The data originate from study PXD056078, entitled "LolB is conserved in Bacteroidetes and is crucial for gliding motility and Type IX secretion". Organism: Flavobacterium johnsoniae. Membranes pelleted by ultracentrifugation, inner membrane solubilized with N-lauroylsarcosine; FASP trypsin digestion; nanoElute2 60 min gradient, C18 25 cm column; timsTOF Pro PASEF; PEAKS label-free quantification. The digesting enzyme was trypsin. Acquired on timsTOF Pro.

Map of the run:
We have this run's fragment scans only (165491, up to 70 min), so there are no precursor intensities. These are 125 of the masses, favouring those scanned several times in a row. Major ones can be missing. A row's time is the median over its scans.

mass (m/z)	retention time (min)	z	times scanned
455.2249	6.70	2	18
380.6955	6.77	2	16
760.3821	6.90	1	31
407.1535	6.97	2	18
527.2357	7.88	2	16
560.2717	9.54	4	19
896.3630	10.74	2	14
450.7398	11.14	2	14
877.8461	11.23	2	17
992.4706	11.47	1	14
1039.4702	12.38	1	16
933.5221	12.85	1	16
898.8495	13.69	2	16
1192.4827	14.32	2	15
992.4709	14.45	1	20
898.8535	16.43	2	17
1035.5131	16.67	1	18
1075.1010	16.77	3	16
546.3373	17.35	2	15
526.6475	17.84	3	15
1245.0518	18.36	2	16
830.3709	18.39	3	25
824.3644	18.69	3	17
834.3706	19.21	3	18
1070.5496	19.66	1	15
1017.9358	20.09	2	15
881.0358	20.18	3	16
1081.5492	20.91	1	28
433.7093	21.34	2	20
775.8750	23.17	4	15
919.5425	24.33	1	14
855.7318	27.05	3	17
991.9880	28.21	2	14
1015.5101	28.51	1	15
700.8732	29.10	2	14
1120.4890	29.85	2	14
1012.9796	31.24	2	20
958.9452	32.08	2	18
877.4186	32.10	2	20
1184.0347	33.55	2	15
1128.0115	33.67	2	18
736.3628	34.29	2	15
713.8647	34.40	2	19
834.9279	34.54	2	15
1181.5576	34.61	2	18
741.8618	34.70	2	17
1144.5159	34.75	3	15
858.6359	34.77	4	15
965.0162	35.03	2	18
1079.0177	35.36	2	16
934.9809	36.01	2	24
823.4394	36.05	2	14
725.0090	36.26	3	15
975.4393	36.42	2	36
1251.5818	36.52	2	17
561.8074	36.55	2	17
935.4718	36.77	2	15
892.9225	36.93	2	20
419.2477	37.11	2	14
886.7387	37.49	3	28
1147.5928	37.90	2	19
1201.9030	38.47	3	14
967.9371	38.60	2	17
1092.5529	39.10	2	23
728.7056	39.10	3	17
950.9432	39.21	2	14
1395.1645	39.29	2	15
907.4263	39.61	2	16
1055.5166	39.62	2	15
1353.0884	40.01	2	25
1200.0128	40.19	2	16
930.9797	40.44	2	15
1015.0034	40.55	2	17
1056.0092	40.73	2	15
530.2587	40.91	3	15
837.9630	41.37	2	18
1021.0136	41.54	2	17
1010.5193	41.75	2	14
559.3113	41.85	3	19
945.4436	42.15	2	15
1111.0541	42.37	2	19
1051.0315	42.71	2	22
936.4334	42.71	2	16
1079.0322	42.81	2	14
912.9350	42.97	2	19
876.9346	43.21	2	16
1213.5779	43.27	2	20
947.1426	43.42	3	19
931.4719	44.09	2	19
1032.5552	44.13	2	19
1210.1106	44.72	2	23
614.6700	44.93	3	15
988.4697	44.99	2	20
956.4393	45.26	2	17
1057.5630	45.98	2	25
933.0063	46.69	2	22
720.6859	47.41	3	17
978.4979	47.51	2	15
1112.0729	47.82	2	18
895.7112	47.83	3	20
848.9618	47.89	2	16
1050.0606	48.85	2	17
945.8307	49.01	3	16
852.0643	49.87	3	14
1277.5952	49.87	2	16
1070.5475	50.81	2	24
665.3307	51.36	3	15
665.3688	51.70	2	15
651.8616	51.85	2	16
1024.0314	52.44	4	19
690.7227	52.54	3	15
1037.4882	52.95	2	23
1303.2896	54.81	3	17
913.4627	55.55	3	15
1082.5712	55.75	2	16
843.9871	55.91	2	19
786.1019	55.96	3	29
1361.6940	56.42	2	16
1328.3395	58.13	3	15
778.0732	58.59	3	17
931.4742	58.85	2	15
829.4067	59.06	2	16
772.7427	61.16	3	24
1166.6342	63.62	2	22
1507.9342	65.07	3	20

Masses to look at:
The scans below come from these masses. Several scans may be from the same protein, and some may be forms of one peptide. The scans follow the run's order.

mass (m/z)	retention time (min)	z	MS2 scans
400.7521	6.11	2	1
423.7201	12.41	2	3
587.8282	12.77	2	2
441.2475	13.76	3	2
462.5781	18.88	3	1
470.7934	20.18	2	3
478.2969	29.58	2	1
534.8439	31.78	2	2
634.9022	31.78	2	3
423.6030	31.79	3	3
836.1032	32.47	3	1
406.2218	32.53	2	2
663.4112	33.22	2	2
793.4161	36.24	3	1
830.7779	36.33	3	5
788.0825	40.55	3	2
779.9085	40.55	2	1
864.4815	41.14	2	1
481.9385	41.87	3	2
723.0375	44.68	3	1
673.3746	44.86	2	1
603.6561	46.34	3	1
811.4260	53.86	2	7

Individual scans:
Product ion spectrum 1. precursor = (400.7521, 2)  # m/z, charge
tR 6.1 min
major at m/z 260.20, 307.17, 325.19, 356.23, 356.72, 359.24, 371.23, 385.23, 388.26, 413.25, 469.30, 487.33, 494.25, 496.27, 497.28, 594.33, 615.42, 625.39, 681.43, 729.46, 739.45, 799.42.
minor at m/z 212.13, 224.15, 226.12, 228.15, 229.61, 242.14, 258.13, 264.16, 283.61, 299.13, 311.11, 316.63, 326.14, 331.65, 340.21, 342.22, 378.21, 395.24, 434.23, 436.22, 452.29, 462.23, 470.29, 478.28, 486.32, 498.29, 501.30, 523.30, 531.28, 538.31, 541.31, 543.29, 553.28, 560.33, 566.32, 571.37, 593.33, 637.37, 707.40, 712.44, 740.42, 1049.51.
Explained peaks: 260.20 = y2 +IK | 388.26 = y3 +Q | 487.33 = y4 +V | 615.42 = y5 +K | 729.46 = y6 +N | 413.25 = b4 | 541.31 = b5 +Q | 371.23 = y3-17 | 470.29 = y4-17 | 712.44 = y6-17 | 356.72 = y6-17^2 | 395.24 = b4-18 | 523.30 = b5-18 | 637.37 = b6-17 | 356.23 = int KVQ
Likeliest peptide: ANKVQIK
Reliability: firm
Protein: Large ribosomal subunit protein uL23 (rplW, A0A1J7BX85)

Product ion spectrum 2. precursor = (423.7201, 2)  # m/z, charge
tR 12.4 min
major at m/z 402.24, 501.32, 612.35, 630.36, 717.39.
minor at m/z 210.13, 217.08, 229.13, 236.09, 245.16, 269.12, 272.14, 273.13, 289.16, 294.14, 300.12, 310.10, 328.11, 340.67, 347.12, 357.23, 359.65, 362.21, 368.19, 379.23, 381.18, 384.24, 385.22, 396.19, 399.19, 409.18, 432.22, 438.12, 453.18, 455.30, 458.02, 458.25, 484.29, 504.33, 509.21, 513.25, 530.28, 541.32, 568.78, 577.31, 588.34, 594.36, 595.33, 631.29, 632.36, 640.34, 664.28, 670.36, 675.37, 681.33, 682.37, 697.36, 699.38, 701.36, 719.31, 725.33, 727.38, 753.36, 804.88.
Explained peaks: 289.16 = y2 +NR | 402.24 = y3 +L | 501.32 = y4 +V | 630.36 = y5 +E | 717.39 = y6 +S | 217.08 = b2 +ES | 272.14 = y2-17 | 384.24 = y3-18 | 385.22 = y3-17 | 484.29 = y4-17 | 612.35 = y5-18 | 699.38 = y6-18 | 328.11 = b3-18
Likeliest peptide: ESEVLNR
Reliability: firm
Protein: Large ribosomal subunit protein uL23 (rplW, A0A1J7BX85)

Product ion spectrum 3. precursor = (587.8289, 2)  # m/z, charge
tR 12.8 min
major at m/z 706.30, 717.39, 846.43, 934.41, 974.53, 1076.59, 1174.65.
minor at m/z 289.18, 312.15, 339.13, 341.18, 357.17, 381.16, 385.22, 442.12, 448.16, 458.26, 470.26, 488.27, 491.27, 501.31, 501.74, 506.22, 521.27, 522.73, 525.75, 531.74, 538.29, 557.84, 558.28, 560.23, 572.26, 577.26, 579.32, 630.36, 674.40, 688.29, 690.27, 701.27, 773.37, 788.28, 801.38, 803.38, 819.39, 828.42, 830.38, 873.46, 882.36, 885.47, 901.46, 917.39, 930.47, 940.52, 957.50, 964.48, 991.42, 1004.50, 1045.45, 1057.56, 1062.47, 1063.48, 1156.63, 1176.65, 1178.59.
Relative to scan 2, this peptide measures about 328.22 Da heavier. Shared peaks include that scan's y4, y5 and y6.
Explained peaks: 501.31 = y4 | 630.36 = y5 +E | 717.39 = y6 +S | 846.43 = y7 +E | 974.53 = y8 +K | 538.29 = y9^2 +T | 458.26 = b4 | 385.22 = y3-17 | 828.42 = y7-18 | 957.50 = y8-17 | 1057.56 = y9-18 | 579.32 = precursor-17^2 | 1174.65 = precursor
Likeliest peptide: VTKESEVLNR
Reliability: firm
Protein: Large ribosomal subunit protein uL23 (rplW, A0A1J7BX85)
Further peaks fit a co-eluting peptide: LQDIENDNSK/2 at m/z 588.28, with 357.17 = b3 | 577.26 = y5 | 706.30 = y6 | 819.39 = y7 | 934.41 = y8 | 1062.47 = y9

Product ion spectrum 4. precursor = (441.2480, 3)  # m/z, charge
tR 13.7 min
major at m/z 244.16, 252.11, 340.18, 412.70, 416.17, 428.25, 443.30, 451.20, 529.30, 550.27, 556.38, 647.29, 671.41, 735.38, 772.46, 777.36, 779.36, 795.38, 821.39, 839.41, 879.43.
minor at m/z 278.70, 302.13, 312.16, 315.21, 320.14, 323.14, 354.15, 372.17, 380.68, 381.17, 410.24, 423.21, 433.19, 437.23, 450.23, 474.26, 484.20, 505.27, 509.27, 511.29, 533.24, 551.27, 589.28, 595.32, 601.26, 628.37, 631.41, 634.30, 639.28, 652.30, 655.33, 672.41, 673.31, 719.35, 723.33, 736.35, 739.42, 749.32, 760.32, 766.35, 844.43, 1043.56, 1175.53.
Explained peaks: 244.16 = y2 +PK | 315.21 = y3 +A | 443.30 = y4 +K | 556.38 = y5 +L | 278.70 = y5^2 | 671.41 = y6 +D | 772.46 = y7 +T | 252.11 = b3 +GGH | 323.14 = b4 +A | 451.20 = b5 +Q | 550.27 = b6 +V | 766.35 = b8 +TD | 879.43 = b9 +L | 433.19 = b5-18 | 533.24 = b6-17 | 634.30 = b7-17 | 749.32 = b8-17 | 423.21 = a5 | 428.25 = int DLKA
Likeliest peptide: GGHAQVTDLKAPK
Reliability: firm
Protein: Ferritin (SAMN05444388_10861, A0A1M6PDM1)

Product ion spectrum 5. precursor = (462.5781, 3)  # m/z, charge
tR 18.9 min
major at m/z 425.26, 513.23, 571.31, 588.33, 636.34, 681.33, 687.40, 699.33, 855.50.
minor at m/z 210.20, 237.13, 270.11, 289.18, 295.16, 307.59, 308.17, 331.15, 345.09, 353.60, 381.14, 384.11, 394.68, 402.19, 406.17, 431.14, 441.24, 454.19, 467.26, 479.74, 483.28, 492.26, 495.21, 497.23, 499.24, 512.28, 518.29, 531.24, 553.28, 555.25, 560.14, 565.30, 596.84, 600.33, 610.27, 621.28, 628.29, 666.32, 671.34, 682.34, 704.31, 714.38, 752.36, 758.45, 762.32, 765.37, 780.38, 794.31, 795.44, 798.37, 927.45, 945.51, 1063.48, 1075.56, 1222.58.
Explained peaks: 425.26 = y3 +LHR | 588.33 = y4 +Y | 687.40 = y5 +V | 855.50 = y7 +PA | 531.24 = b5 | 628.29 = b6 +P | 699.33 = b7 +A | 295.16 = y2-17 | 571.31 = y4-17 | 270.11 = b3-18 | 513.23 = b5-18 | 681.33 = b7-18 | 780.38 = b8-18 | 671.34 = a7
Likeliest peptide: EASKDPAVYLHR
Reliability: good
Protein: Ribosomal protein S18 acetylase RimI (SAMN05444388_101663, A0A1M5H204)

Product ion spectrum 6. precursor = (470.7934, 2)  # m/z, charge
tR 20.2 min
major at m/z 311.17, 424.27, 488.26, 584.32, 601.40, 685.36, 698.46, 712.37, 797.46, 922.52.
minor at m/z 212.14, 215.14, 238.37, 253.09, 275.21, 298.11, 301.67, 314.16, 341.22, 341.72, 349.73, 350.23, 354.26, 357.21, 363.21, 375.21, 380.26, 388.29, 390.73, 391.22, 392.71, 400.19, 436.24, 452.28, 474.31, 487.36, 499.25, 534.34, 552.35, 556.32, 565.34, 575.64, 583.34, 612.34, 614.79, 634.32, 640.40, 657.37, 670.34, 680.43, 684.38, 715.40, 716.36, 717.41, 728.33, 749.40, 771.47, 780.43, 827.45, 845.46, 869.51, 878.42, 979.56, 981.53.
Explained peaks: 275.21 = y2 +KK | 388.29 = y3 +I | 487.36 = y4 +V | 601.40 = y5 +N | 698.46 = y6 +P | 349.73 = y6^2 | 341.22 = y6-17^2 | 215.14 = a2 | 311.17 = int PNV | 552.35 = int PNVIK
Likeliest peptide: EIPNVIKK
Reliability: firm
Protein: Uncharacterized protein (SAMN05444388_10960, A0A1M5RYY9)

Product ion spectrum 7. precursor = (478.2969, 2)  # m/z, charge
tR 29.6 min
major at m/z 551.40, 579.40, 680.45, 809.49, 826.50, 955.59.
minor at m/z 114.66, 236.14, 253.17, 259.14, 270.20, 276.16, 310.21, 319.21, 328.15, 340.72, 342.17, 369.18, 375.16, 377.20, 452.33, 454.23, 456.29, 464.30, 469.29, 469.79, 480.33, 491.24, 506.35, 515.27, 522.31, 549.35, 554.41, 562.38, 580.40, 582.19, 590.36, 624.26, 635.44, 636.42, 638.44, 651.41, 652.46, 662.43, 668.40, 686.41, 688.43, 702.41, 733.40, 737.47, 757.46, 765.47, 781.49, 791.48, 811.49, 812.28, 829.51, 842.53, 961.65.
Explained peaks: 276.16 = y2 +EK | 377.20 = y3 +T | 686.41 = y6 +PIV | 842.53 = y7 +R | 270.20 = b2 +IR | 480.33 = b4 +PI | 579.40 = b5 +V | 680.45 = b6 +T | 340.72 = b6^2 | 809.49 = b7 +E | 668.40 = y6-18 | 253.17 = b2-17 | 562.38 = b5-17 | 662.43 = b6-18 | 791.48 = b7-18 | 452.33 = a4 | 781.49 = a7 | 469.29 = precursor-18^2 | 469.79 = precursor-17^2 | 955.59 = precursor | 310.21 = int PIV
Likeliest peptide: IRPIVTEK
Reliability: firm
Protein: Large ribosomal subunit protein uL23 (rplW, A0A1J7BX85)

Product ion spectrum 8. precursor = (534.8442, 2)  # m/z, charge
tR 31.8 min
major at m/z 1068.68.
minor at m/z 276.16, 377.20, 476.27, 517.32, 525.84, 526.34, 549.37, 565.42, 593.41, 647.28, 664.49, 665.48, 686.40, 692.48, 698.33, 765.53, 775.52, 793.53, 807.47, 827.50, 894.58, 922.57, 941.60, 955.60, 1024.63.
Relative to scan 7, this peptide measures about 113.09 Da heavier. Recurring here: that scan's y2, y3 and y6. Moved by the same mass: scan 7's b4 to 593.41 (b5 here), b6 to 793.53 (b7 here), b7 to 922.57 (b8 here), y7 to 955.60 (y8 here).
Explained peaks: 276.16 = y2 +EK | 377.20 = y3 +T | 476.27 = y4 +V | 686.40 = y6 +PI | 955.60 = y8 +IR | 593.41 = b5 | 692.48 = b6 +V | 793.53 = b7 +T | 922.57 = b8 +E | 775.52 = b7-18 | 565.42 = a5 | 664.49 = a6 | 765.53 = a7 | 525.84 = precursor-18^2 | 1068.68 = precursor
Likeliest peptide: IIRPIVTEK
Reliability: firm
Protein: Large ribosomal subunit protein uL23 (rplW, A0A1J7BX85)

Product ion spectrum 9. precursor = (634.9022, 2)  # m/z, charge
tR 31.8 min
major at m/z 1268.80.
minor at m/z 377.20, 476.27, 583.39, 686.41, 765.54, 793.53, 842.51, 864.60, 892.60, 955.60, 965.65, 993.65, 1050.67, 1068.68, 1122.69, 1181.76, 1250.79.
Relative to scan 8, the neutral mass is about 200.12 Da heavier. Shared peaks include scan 8's y3, y4, y6 and y8. Shifted by that mass: scan 8's b5 to 793.53 (b7 here), b6 to 892.60 (b8 here), b7 to 993.65 (b9 here), b8 to 1122.69 (b10 here).
Explained peaks: 377.20 = y3 +TEK | 476.27 = y4 +V | 686.41 = y6 +PI | 842.51 = y7 +R | 955.60 = y8 +I | 1068.68 = y9 +I | 1181.76 = y10 +I | 583.39 = b5 | 793.53 = b7 +PI | 892.60 = b8 +V | 993.65 = b9 +T | 1122.69 = b10 +E | 1050.67 = y9-18 | 765.54 = a7 | 864.60 = a8 | 965.65 = a9 | 1268.80 = precursor
Likeliest peptide: SIIIRPIVTEK
Reliability: firm
Protein: Large ribosomal subunit protein uL23 (rplW, A0A1J7BX85)

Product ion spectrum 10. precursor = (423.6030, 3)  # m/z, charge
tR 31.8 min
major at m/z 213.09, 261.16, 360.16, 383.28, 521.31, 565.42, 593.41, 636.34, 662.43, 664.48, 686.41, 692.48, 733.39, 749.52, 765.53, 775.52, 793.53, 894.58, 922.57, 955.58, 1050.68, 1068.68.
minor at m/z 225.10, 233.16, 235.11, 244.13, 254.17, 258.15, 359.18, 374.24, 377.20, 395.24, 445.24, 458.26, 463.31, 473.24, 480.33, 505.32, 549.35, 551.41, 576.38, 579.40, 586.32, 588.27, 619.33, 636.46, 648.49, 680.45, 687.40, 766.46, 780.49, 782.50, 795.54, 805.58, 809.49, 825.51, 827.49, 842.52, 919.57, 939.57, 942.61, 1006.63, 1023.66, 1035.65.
Same neutral mass as scan 9, in a different charge state and at about the same time. Shared peaks include scan 9's b7, y3, y6, y7, y8 and y9.
Explained peaks: 377.20 = y3 +TEK | 686.41 = y6 +PIV | 842.52 = y7 +R | 955.58 = y8 +I | 1068.68 = y9 +I | 680.45 = b6 | 793.53 = b7 +I | 258.15 = y2-18 | 458.26 = y4-18 | 1050.68 = y9-18 | 662.43 = b6-18 | 775.52 = b7-18 | 765.53 = a7 | 383.28 = int IIR | 480.33 = int IIRP
Likeliest peptide: SIIIRPIVTEK
Reliability: firm
Protein: Large ribosomal subunit protein uL23 (rplW, A0A1J7BX85)
Further peaks fit a co-eluting peptide: LPDFINK/2 at m/z 423.74, with 261.16 = y2 | 374.24 = y3 | 473.24 = b4 | 586.32 = b5 | 636.34 = y5 | 733.39 = y6

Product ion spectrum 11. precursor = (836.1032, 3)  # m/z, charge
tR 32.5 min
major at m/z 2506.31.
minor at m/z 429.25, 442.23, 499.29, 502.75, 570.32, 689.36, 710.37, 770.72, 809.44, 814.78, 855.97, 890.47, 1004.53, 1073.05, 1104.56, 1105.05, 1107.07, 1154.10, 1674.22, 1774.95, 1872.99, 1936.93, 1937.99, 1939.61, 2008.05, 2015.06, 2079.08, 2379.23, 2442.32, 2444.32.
Explained peaks: 502.75 = y8^2 | 2008.05 = y18 | 1004.53 = y18^2 | 2079.08 = y19 +A | 1104.56 = y20^2 +E | 1154.10 = y21^2 +V | 499.29 = b5 | 570.32 = b6 +A | 814.78 = precursor-64^3 | 2506.31 = precursor | 1105.05 = y20^2+i
Likeliest peptide: KAVEAAYGVTIVSVNTM[Oxidation]NVRPDR
Reliability: good
Protein: Large ribosomal subunit protein uL23 (rplW, A0A1J7BX85)

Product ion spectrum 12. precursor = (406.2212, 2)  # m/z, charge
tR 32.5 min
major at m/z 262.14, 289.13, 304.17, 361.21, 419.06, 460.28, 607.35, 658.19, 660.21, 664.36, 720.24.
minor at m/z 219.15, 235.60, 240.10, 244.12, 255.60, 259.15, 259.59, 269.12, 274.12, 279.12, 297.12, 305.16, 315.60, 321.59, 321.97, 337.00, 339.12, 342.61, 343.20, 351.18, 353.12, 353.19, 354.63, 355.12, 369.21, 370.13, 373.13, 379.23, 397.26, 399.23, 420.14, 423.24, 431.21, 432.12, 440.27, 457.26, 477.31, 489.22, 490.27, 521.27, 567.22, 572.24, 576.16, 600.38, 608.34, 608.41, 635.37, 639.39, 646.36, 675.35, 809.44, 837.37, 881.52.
Explained peaks: 262.14 = y2 +DK | 361.21 = y3 +V | 460.28 = y4 +V | 607.35 = y5 +F | 664.36 = y6 +G | 343.20 = y3-18 | 646.36 = y6-18 | 304.17 = int GFV
Likeliest peptide: FGFVVDK
Reliability: firm
Protein: Large ribosomal subunit protein uL23 (rplW, A0A1J7BX85)

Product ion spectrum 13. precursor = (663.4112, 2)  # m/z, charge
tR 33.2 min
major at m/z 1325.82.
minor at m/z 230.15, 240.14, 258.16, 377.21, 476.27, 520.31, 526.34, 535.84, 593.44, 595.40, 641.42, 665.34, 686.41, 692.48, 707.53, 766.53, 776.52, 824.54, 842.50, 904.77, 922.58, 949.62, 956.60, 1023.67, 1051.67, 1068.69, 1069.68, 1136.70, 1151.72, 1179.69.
Relative to scan 9, the neutral mass is about 57.02 Da heavier. The peaks in common include scan 9's y3, y4, y6, y7 and y9. Moved by the same mass: that scan's b8 to 949.62, b10 to 1179.69.
Explained peaks: 377.21 = y3 +TEK | 476.27 = y4 +V | 686.41 = y6 +PI | 842.50 = y7 +R | 1068.69 = y9 +II | 949.62 = b8 | 1179.69 = b10 +TE | 526.34 = y9-17^2 | 240.14 = b2-18 | 230.15 = a2 | 1151.72 = a10 | 1325.82 = precursor
Likeliest peptide: [Carbamidomethyl]-SIIIRPIVTEK
Reliability: fair
Protein: Large ribosomal subunit protein uL23 (rplW, A0A1J7BX85), if the peptide is right

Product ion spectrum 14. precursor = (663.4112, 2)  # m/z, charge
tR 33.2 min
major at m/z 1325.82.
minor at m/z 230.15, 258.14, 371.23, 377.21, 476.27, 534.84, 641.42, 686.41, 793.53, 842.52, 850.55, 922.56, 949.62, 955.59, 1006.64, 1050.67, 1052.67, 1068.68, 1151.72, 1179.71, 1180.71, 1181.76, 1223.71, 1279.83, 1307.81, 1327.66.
Compared with scan 9, this peptide measures about 57.02 Da heavier. Shared peaks include that scan's y3, y4, y6, y7, y8, y9 and y10. Moved by the same mass: that scan's b7 to 850.55, b8 to 949.62, b9 to 1050.67, b10 to 1179.71.
Explained peaks: 377.21 = y3 +TEK | 476.27 = y4 +V | 686.41 = y6 +PI | 842.52 = y7 +R | 955.59 = y8 +I | 1068.68 = y9 +I | 534.84 = y9^2 | 1181.76 = y10 +I | 258.14 = b2 +[Carbamidomethyl]-SI | 371.23 = b3 +I | 850.55 = b7 | 949.62 = b8 +V | 1050.67 = b9 +T | 1179.71 = b10 +E | 230.15 = a2 | 1151.72 = a10 | 1325.82 = precursor
Likeliest peptide: [Carbamidomethyl]-SIIIRPIVTEK
Reliability: good
Protein: Large ribosomal subunit protein uL23 (rplW, A0A1J7BX85)

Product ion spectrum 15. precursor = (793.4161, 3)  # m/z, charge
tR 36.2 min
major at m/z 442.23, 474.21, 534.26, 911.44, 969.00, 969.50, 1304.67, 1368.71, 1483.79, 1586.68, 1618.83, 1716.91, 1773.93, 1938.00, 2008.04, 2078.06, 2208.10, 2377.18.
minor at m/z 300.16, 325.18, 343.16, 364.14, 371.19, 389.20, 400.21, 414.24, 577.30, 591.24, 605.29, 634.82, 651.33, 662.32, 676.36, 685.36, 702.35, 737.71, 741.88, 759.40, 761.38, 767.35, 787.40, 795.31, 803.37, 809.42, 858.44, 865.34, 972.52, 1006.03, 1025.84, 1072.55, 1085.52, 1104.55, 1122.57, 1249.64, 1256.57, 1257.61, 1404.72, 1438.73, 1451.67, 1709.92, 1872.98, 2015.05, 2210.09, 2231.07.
Explained peaks: 702.35 = y12^2 | 809.42 = y14^2 +TI | 1716.91 = y15 +V | 1773.93 = y16 +G | 969.00 = y17^2 +Y | 2008.04 = y18 +A | 2208.10 = y20 +EA | 1104.55 = y20^2 | 300.16 = b3 +AVE | 371.19 = b4 +A | 442.23 = b5 +A | 605.29 = b6 +Y | 662.32 = b7 +G | 761.38 = b8 +V | 1872.98 = y17-64 | 414.24 = a5 | 577.30 = a6 | 787.40 = precursor-18^3
Likeliest peptide: AVEAAYGVTIVSVNTM[Oxidation]NVRPDR
Reliability: good
Protein: Large ribosomal subunit protein uL23 (rplW, A0A1J7BX85)

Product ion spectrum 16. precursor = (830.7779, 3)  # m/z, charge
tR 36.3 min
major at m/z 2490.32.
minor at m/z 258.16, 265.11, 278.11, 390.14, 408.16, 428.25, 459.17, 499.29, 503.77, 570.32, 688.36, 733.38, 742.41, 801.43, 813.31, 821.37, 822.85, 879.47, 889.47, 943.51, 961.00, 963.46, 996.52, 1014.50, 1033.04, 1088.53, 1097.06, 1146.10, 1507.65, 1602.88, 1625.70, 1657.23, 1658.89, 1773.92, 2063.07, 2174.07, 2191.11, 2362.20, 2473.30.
Against scan 11, this peptide measures about 15.98 Da lighter. The peaks in common include scan 11's b5 and b6. Moved by the same mass, divided by the ion's charge: scan 11's y19 to 2063.07, y21^2 to 1146.10.
Explained peaks: 801.43 = y14^2 | 879.47 = y16^2 +GV | 961.00 = y17^2 +Y | 996.52 = y18^2 +A | 2063.07 = y19 +A | 1146.10 = y21^2 +VE | 2362.20 = y22 +A | 428.25 = b4 | 499.29 = b5 +A | 570.32 = b6 +A | 733.38 = b7 +Y | 889.47 = b9 +GV | 2174.07 = y20-18 | 2490.32 = precursor
Likeliest peptide: KAVEAAYGVTIVSVNTMNVRPDR
Reliability: good
Protein: Large ribosomal subunit protein uL23 (rplW, A0A1J7BX85)

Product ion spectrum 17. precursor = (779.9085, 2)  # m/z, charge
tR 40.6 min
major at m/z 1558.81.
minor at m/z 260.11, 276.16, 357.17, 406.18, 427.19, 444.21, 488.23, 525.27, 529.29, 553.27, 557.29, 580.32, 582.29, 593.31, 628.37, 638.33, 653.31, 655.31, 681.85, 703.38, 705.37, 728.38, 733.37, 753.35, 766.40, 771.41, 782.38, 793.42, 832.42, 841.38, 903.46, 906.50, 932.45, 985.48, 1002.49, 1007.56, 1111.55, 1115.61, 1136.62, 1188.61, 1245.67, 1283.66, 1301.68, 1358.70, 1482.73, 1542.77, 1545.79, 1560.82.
Explained peaks: 276.16 = y2 +EK | 653.31 = y5 +TFE | 766.40 = y6 +I | 903.46 = y7 +H | 1115.61 = y9 +LV | 1358.70 = y11 +NE | 444.21 = b4 | 557.29 = b5 +L | 793.42 = b7 +VH | 906.50 = b8 +I | 1007.56 = b9 +T | 1283.66 = b11 +FE | 427.19 = b4-17 | 1136.62 = b10-18 | 529.29 = a5 | 771.41 = precursor-17^2 | 1558.81 = precursor | 357.17 = int INE
Likeliest peptide: SINELVHITFEEK
Reliability: firm
Protein: Ferritin (SAMN05444388_10861, A0A1M6PDM1)

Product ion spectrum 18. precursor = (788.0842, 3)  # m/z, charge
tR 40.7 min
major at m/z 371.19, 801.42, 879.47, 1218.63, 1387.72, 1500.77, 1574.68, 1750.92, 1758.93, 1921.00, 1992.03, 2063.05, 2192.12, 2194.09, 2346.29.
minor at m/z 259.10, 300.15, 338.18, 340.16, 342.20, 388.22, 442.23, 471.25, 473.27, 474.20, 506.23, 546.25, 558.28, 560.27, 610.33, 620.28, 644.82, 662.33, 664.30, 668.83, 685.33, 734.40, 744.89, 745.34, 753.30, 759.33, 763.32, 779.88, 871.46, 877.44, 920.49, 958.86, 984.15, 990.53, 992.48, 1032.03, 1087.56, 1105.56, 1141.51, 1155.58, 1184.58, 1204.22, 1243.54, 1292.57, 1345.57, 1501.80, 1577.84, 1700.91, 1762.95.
Relative to scan 15, this peptide measures about 16.00 Da lighter. The peaks in common include scan 15's b3, b4 and b5. Shifted by that mass, divided by the ion's charge: scan 15's y14^2 to 801.42, y15 to 1700.91, y18 to 1992.03, y20 to 2192.12.
Explained peaks: 644.82 = y11^2 | 1387.72 = y12 +V | 1500.77 = y13 +I | 801.42 = y14^2 +T | 1700.91 = y15 +V | 879.47 = y16^2 +G | 1921.00 = y17 +Y | 1992.03 = y18 +A | 2063.05 = y19 +A | 1032.03 = y19^2 | 2192.12 = y20 +E | 300.15 = b3 +AVE | 371.19 = b4 +A | 442.23 = b5 +A | 1184.58 = y10-17 | 1087.56 = y20-18^2
Likeliest peptide: AVEAAYGVTIVSVNTMNVRPDR
Reliability: good
Protein: Large ribosomal subunit protein uL23 (rplW, A0A1J7BX85)

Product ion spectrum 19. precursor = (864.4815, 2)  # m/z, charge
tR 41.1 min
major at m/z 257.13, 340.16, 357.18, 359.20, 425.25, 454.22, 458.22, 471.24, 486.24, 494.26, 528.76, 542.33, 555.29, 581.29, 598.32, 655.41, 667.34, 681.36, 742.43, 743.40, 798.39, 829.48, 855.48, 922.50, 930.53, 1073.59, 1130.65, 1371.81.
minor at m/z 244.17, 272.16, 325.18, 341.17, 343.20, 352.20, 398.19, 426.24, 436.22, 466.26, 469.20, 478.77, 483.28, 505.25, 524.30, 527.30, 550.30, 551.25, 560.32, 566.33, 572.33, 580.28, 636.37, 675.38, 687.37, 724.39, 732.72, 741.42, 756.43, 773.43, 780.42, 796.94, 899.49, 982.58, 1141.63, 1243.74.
Explained peaks: 244.17 = y2 +PK | 542.33 = y5 +AIN | 829.48 = y8 +SSI | 930.53 = y9 +T | 1130.65 = y11 +TV | 1243.74 = y12 +L | 1371.81 = y13 +Q | 357.18 = b3 +DIQ | 598.32 = b5 +QL | 899.49 = b8 +TVT | 741.42 = y14-18^2 | 581.29 = b5-17 | 681.36 = b6-18 | 780.42 = b7-18 | 855.48 = precursor-18^2 | 257.13 = int QQ | 343.20 = int QLT
Likeliest peptide: DIQQLTVTSSIAINPK
Reliability: firm
Protein: Ferritin (SAMN05444388_10861, A0A1M6PDM1)

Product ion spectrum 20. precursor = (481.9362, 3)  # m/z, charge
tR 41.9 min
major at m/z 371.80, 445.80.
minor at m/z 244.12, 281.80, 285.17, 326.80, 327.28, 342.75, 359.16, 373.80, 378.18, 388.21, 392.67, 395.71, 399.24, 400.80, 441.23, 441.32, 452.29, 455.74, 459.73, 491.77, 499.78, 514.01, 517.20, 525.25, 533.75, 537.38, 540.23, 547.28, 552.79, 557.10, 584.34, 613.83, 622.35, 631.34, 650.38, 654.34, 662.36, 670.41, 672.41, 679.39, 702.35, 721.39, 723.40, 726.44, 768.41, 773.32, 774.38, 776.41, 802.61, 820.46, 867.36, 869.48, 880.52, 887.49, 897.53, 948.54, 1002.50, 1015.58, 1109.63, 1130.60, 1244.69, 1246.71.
Explained peaks: 547.28 = y5 | 887.49 = y8 +INL | 1015.58 = y9 +K | 1130.60 = y10 +D | 622.35 = y11^2 +L | 670.41 = b6 | 897.53 = b8 +NL | 244.12 = y2-18 | 359.16 = y3-18 | 869.48 = y8-18 | 499.78 = y9-17^2 | 613.83 = y11-17^2 | 880.52 = b8-17
Likeliest peptide: SILDKINLIGDDK
Reliability: good
Protein: Ferritin (SAMN05444388_10861, A0A1M6PDM1)

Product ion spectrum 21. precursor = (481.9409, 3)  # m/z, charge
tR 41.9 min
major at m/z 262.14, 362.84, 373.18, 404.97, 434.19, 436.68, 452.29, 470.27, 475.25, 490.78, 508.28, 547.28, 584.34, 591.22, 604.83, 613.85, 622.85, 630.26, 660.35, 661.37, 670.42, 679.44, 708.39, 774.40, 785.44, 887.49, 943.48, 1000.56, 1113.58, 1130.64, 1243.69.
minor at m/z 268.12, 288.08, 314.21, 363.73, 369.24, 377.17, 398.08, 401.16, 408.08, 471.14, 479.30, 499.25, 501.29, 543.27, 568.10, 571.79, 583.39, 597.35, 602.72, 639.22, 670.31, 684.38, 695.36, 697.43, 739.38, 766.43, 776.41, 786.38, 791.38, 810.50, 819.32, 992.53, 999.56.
The same precursor as scan 20 and at about the same time. The peaks in common include that scan's b6, y5 and y8.
Explained peaks: 262.14 = y2 +DK | 377.17 = y3 +D | 434.19 = y4 +G | 547.28 = y5 +I | 660.35 = y6 +L | 774.40 = y7 +N | 887.49 = y8 +I | 508.28 = y9^2 +K | 1243.69 = y11 +LD | 314.21 = b3 +SIL | 670.42 = b6 +DKI | 1113.58 = y10-17 | 288.08 = int GDD
Likeliest peptide: SILDKINLIGDDK
Reliability: firm
Protein: Ferritin (SAMN05444388_10861, A0A1M6PDM1)

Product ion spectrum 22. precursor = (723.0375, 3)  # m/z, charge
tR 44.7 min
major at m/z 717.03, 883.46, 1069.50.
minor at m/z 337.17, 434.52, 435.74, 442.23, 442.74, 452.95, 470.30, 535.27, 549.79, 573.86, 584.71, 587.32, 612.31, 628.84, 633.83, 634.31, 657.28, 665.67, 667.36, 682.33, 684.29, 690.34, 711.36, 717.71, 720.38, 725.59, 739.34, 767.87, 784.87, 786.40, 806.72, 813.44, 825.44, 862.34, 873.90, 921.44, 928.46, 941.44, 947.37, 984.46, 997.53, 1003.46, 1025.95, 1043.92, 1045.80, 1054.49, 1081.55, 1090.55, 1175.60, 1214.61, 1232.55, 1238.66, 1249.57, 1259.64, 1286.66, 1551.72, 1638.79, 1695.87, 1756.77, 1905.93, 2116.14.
Explained peaks: 786.40 = y6 | 883.46 = y7 +P | 442.23 = y7^2 | 535.27 = y8^2 +W | 470.30 = b4 | 997.53 = b9 | 549.79 = b10^2 +T | 1081.55 = b10-17 | 633.83 = b11-18^2 | 634.31 = b11-17^2 | 717.03 = precursor-18^3
Likeliest peptide: LKVELDNANTWPAEYLYK
Reliability: good
Protein: DUF493 family protein (SAMN05444388_103115, A0A1M7DUI9)

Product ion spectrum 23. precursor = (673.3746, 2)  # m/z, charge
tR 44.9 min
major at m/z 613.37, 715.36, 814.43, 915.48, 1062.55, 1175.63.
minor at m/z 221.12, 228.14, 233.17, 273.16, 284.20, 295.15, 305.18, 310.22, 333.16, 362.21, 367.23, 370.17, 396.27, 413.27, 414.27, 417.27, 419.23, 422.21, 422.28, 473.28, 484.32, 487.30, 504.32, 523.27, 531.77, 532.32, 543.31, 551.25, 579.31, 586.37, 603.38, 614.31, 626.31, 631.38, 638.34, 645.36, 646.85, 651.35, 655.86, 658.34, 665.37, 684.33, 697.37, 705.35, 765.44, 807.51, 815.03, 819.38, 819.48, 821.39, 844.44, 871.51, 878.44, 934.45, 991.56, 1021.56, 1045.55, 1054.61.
Explained peaks: 414.27 = y4 | 543.31 = y5 +E | 658.34 = y6 +D | 715.36 = y7 +G | 814.43 = y8 +V | 915.48 = y9 +T | 1062.55 = y10 +F | 531.77 = y10^2 | 1175.63 = y11 +L | 284.20 = b3 +GLL | 532.32 = b5 +FT | 631.38 = b6 +V | 523.27 = y10-17^2 | 579.31 = y11-18^2 | 613.37 = b6-18 | 504.32 = a5 | 603.38 = a6 | 362.21 = int LFT
Likeliest peptide: GLLFTVGDEPGLK
Reliability: firm
Protein: Uncharacterized protein (SAMN05444388_10960, A0A1M5RYY9)

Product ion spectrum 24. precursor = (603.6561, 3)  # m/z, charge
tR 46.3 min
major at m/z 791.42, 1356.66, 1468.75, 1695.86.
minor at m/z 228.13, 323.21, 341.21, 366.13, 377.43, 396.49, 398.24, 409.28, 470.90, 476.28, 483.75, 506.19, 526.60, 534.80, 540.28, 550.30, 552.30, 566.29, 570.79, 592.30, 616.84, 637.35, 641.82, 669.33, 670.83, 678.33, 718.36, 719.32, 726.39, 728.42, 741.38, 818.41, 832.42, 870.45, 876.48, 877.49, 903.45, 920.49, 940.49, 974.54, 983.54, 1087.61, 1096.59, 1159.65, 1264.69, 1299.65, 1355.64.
Explained peaks: 550.30 = y4 | 940.49 = y8 | 534.80 = y9^2 +K | 1355.64 = y12 +GDD | 678.33 = y12^2 | 1468.75 = y13 +I | 791.42 = y14^2 +L | 1695.86 = y15 +N | 228.13 = b2 +IN | 341.21 = b3 +L | 741.38 = b7 | 1096.59 = b11 | 669.33 = y12-18^2 | 323.21 = b3-18 | 483.75 = b10-17^2
Likeliest peptide: INLIGDDKGGLYLFDR
Reliability: firm
Protein: Ferritin (SAMN05444388_10861, A0A1M6PDM1)

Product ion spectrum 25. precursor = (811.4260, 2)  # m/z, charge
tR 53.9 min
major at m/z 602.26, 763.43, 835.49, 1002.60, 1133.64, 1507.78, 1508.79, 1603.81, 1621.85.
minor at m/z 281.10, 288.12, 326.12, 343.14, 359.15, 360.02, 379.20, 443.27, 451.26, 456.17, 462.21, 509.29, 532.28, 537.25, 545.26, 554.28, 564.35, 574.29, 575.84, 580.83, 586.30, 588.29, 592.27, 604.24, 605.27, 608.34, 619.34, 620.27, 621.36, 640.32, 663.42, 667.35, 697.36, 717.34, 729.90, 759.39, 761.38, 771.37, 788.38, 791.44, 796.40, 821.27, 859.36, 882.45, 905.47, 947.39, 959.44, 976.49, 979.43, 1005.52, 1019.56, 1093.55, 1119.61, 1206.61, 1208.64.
Explained peaks: none
Likeliest peptide: no reliable match
Part of the spectrum fits: NPMFLNAAGVFDVVK/2 at m/z 811.42, with 343.14 = b3 | 717.34 = b6 | 763.43 = y7 | 788.38 = b7 | 1019.56 = y10

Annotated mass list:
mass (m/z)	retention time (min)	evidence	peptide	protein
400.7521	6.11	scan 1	ANKVQIK	rplW
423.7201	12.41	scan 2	ESEVLNR	rplW
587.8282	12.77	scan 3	VTKESEVLNR	rplW
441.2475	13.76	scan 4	GGHAQVTDLKAPK	Ferritin (A0A1M6PDM1)
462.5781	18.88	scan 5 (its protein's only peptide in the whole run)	EASKDPAVYLHR	Ribosomal protein S18 acetylase RimI (A0A1M5H204) (rests on one peptide)
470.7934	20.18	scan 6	EIPNVIKK	Uncharacterized protein (A0A1M5RYY9)
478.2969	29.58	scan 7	IRPIVTEK	rplW
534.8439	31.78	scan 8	IIRPIVTEK	rplW
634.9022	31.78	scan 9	SIIIRPIVTEK	rplW
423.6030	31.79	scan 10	SIIIRPIVTEK	rplW
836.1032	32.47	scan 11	KAVEAAYGVTIVSVNTM[Oxidation]NVRPDR	rplW
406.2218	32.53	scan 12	FGFVVDK	rplW
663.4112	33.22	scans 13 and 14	[Carbamidomethyl]-SIIIRPIVTEK	rplW
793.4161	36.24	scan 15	AVEAAYGVTIVSVNTM[Oxidation]NVRPDR	rplW
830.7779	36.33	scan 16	KAVEAAYGVTIVSVNTMNVRPDR	rplW
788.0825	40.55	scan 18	AVEAAYGVTIVSVNTMNVRPDR	rplW
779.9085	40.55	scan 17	SINELVHITFEEK	Ferritin (A0A1M6PDM1)
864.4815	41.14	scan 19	DIQQLTVTSSIAINPK	Ferritin (A0A1M6PDM1)
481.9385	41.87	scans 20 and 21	SILDKINLIGDDK	Ferritin (A0A1M6PDM1)
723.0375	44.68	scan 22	LKVELDNANTWPAEYLYK	DUF493 family protein (A0A1M7DUI9)
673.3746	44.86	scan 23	GLLFTVGDEPGLK	Uncharacterized protein (A0A1M5RYY9)
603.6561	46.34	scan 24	INLIGDDKGGLYLFDR	Ferritin (A0A1M6PDM1)
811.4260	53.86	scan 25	unknown	-

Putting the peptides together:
- Scans 1, 2, 3, 7, 8, 9, 10, 11, 12, 14, 15, 16 and 18: 9 peptides of Large ribosomal subunit protein uL23 (rplW, A0A1J7BX85). These scans cover residues 2-29 and 31-60 of its 96 residues. Scan 13 may belong here too.
- Scans 4, 17, 19, 20, 21 and 24: 5 peptides of Ferritin (SAMN05444388_10861, A0A1M6PDM1). These scans cover residues 65-77, 100-112 and 136-172 of its 172 residues.
- Scans 6 and 23: 2 peptides of Uncharacterized protein (SAMN05444388_10960, A0A1M5RYY9). These scans cover residues 173-185 and 252-259 of its 291 residues.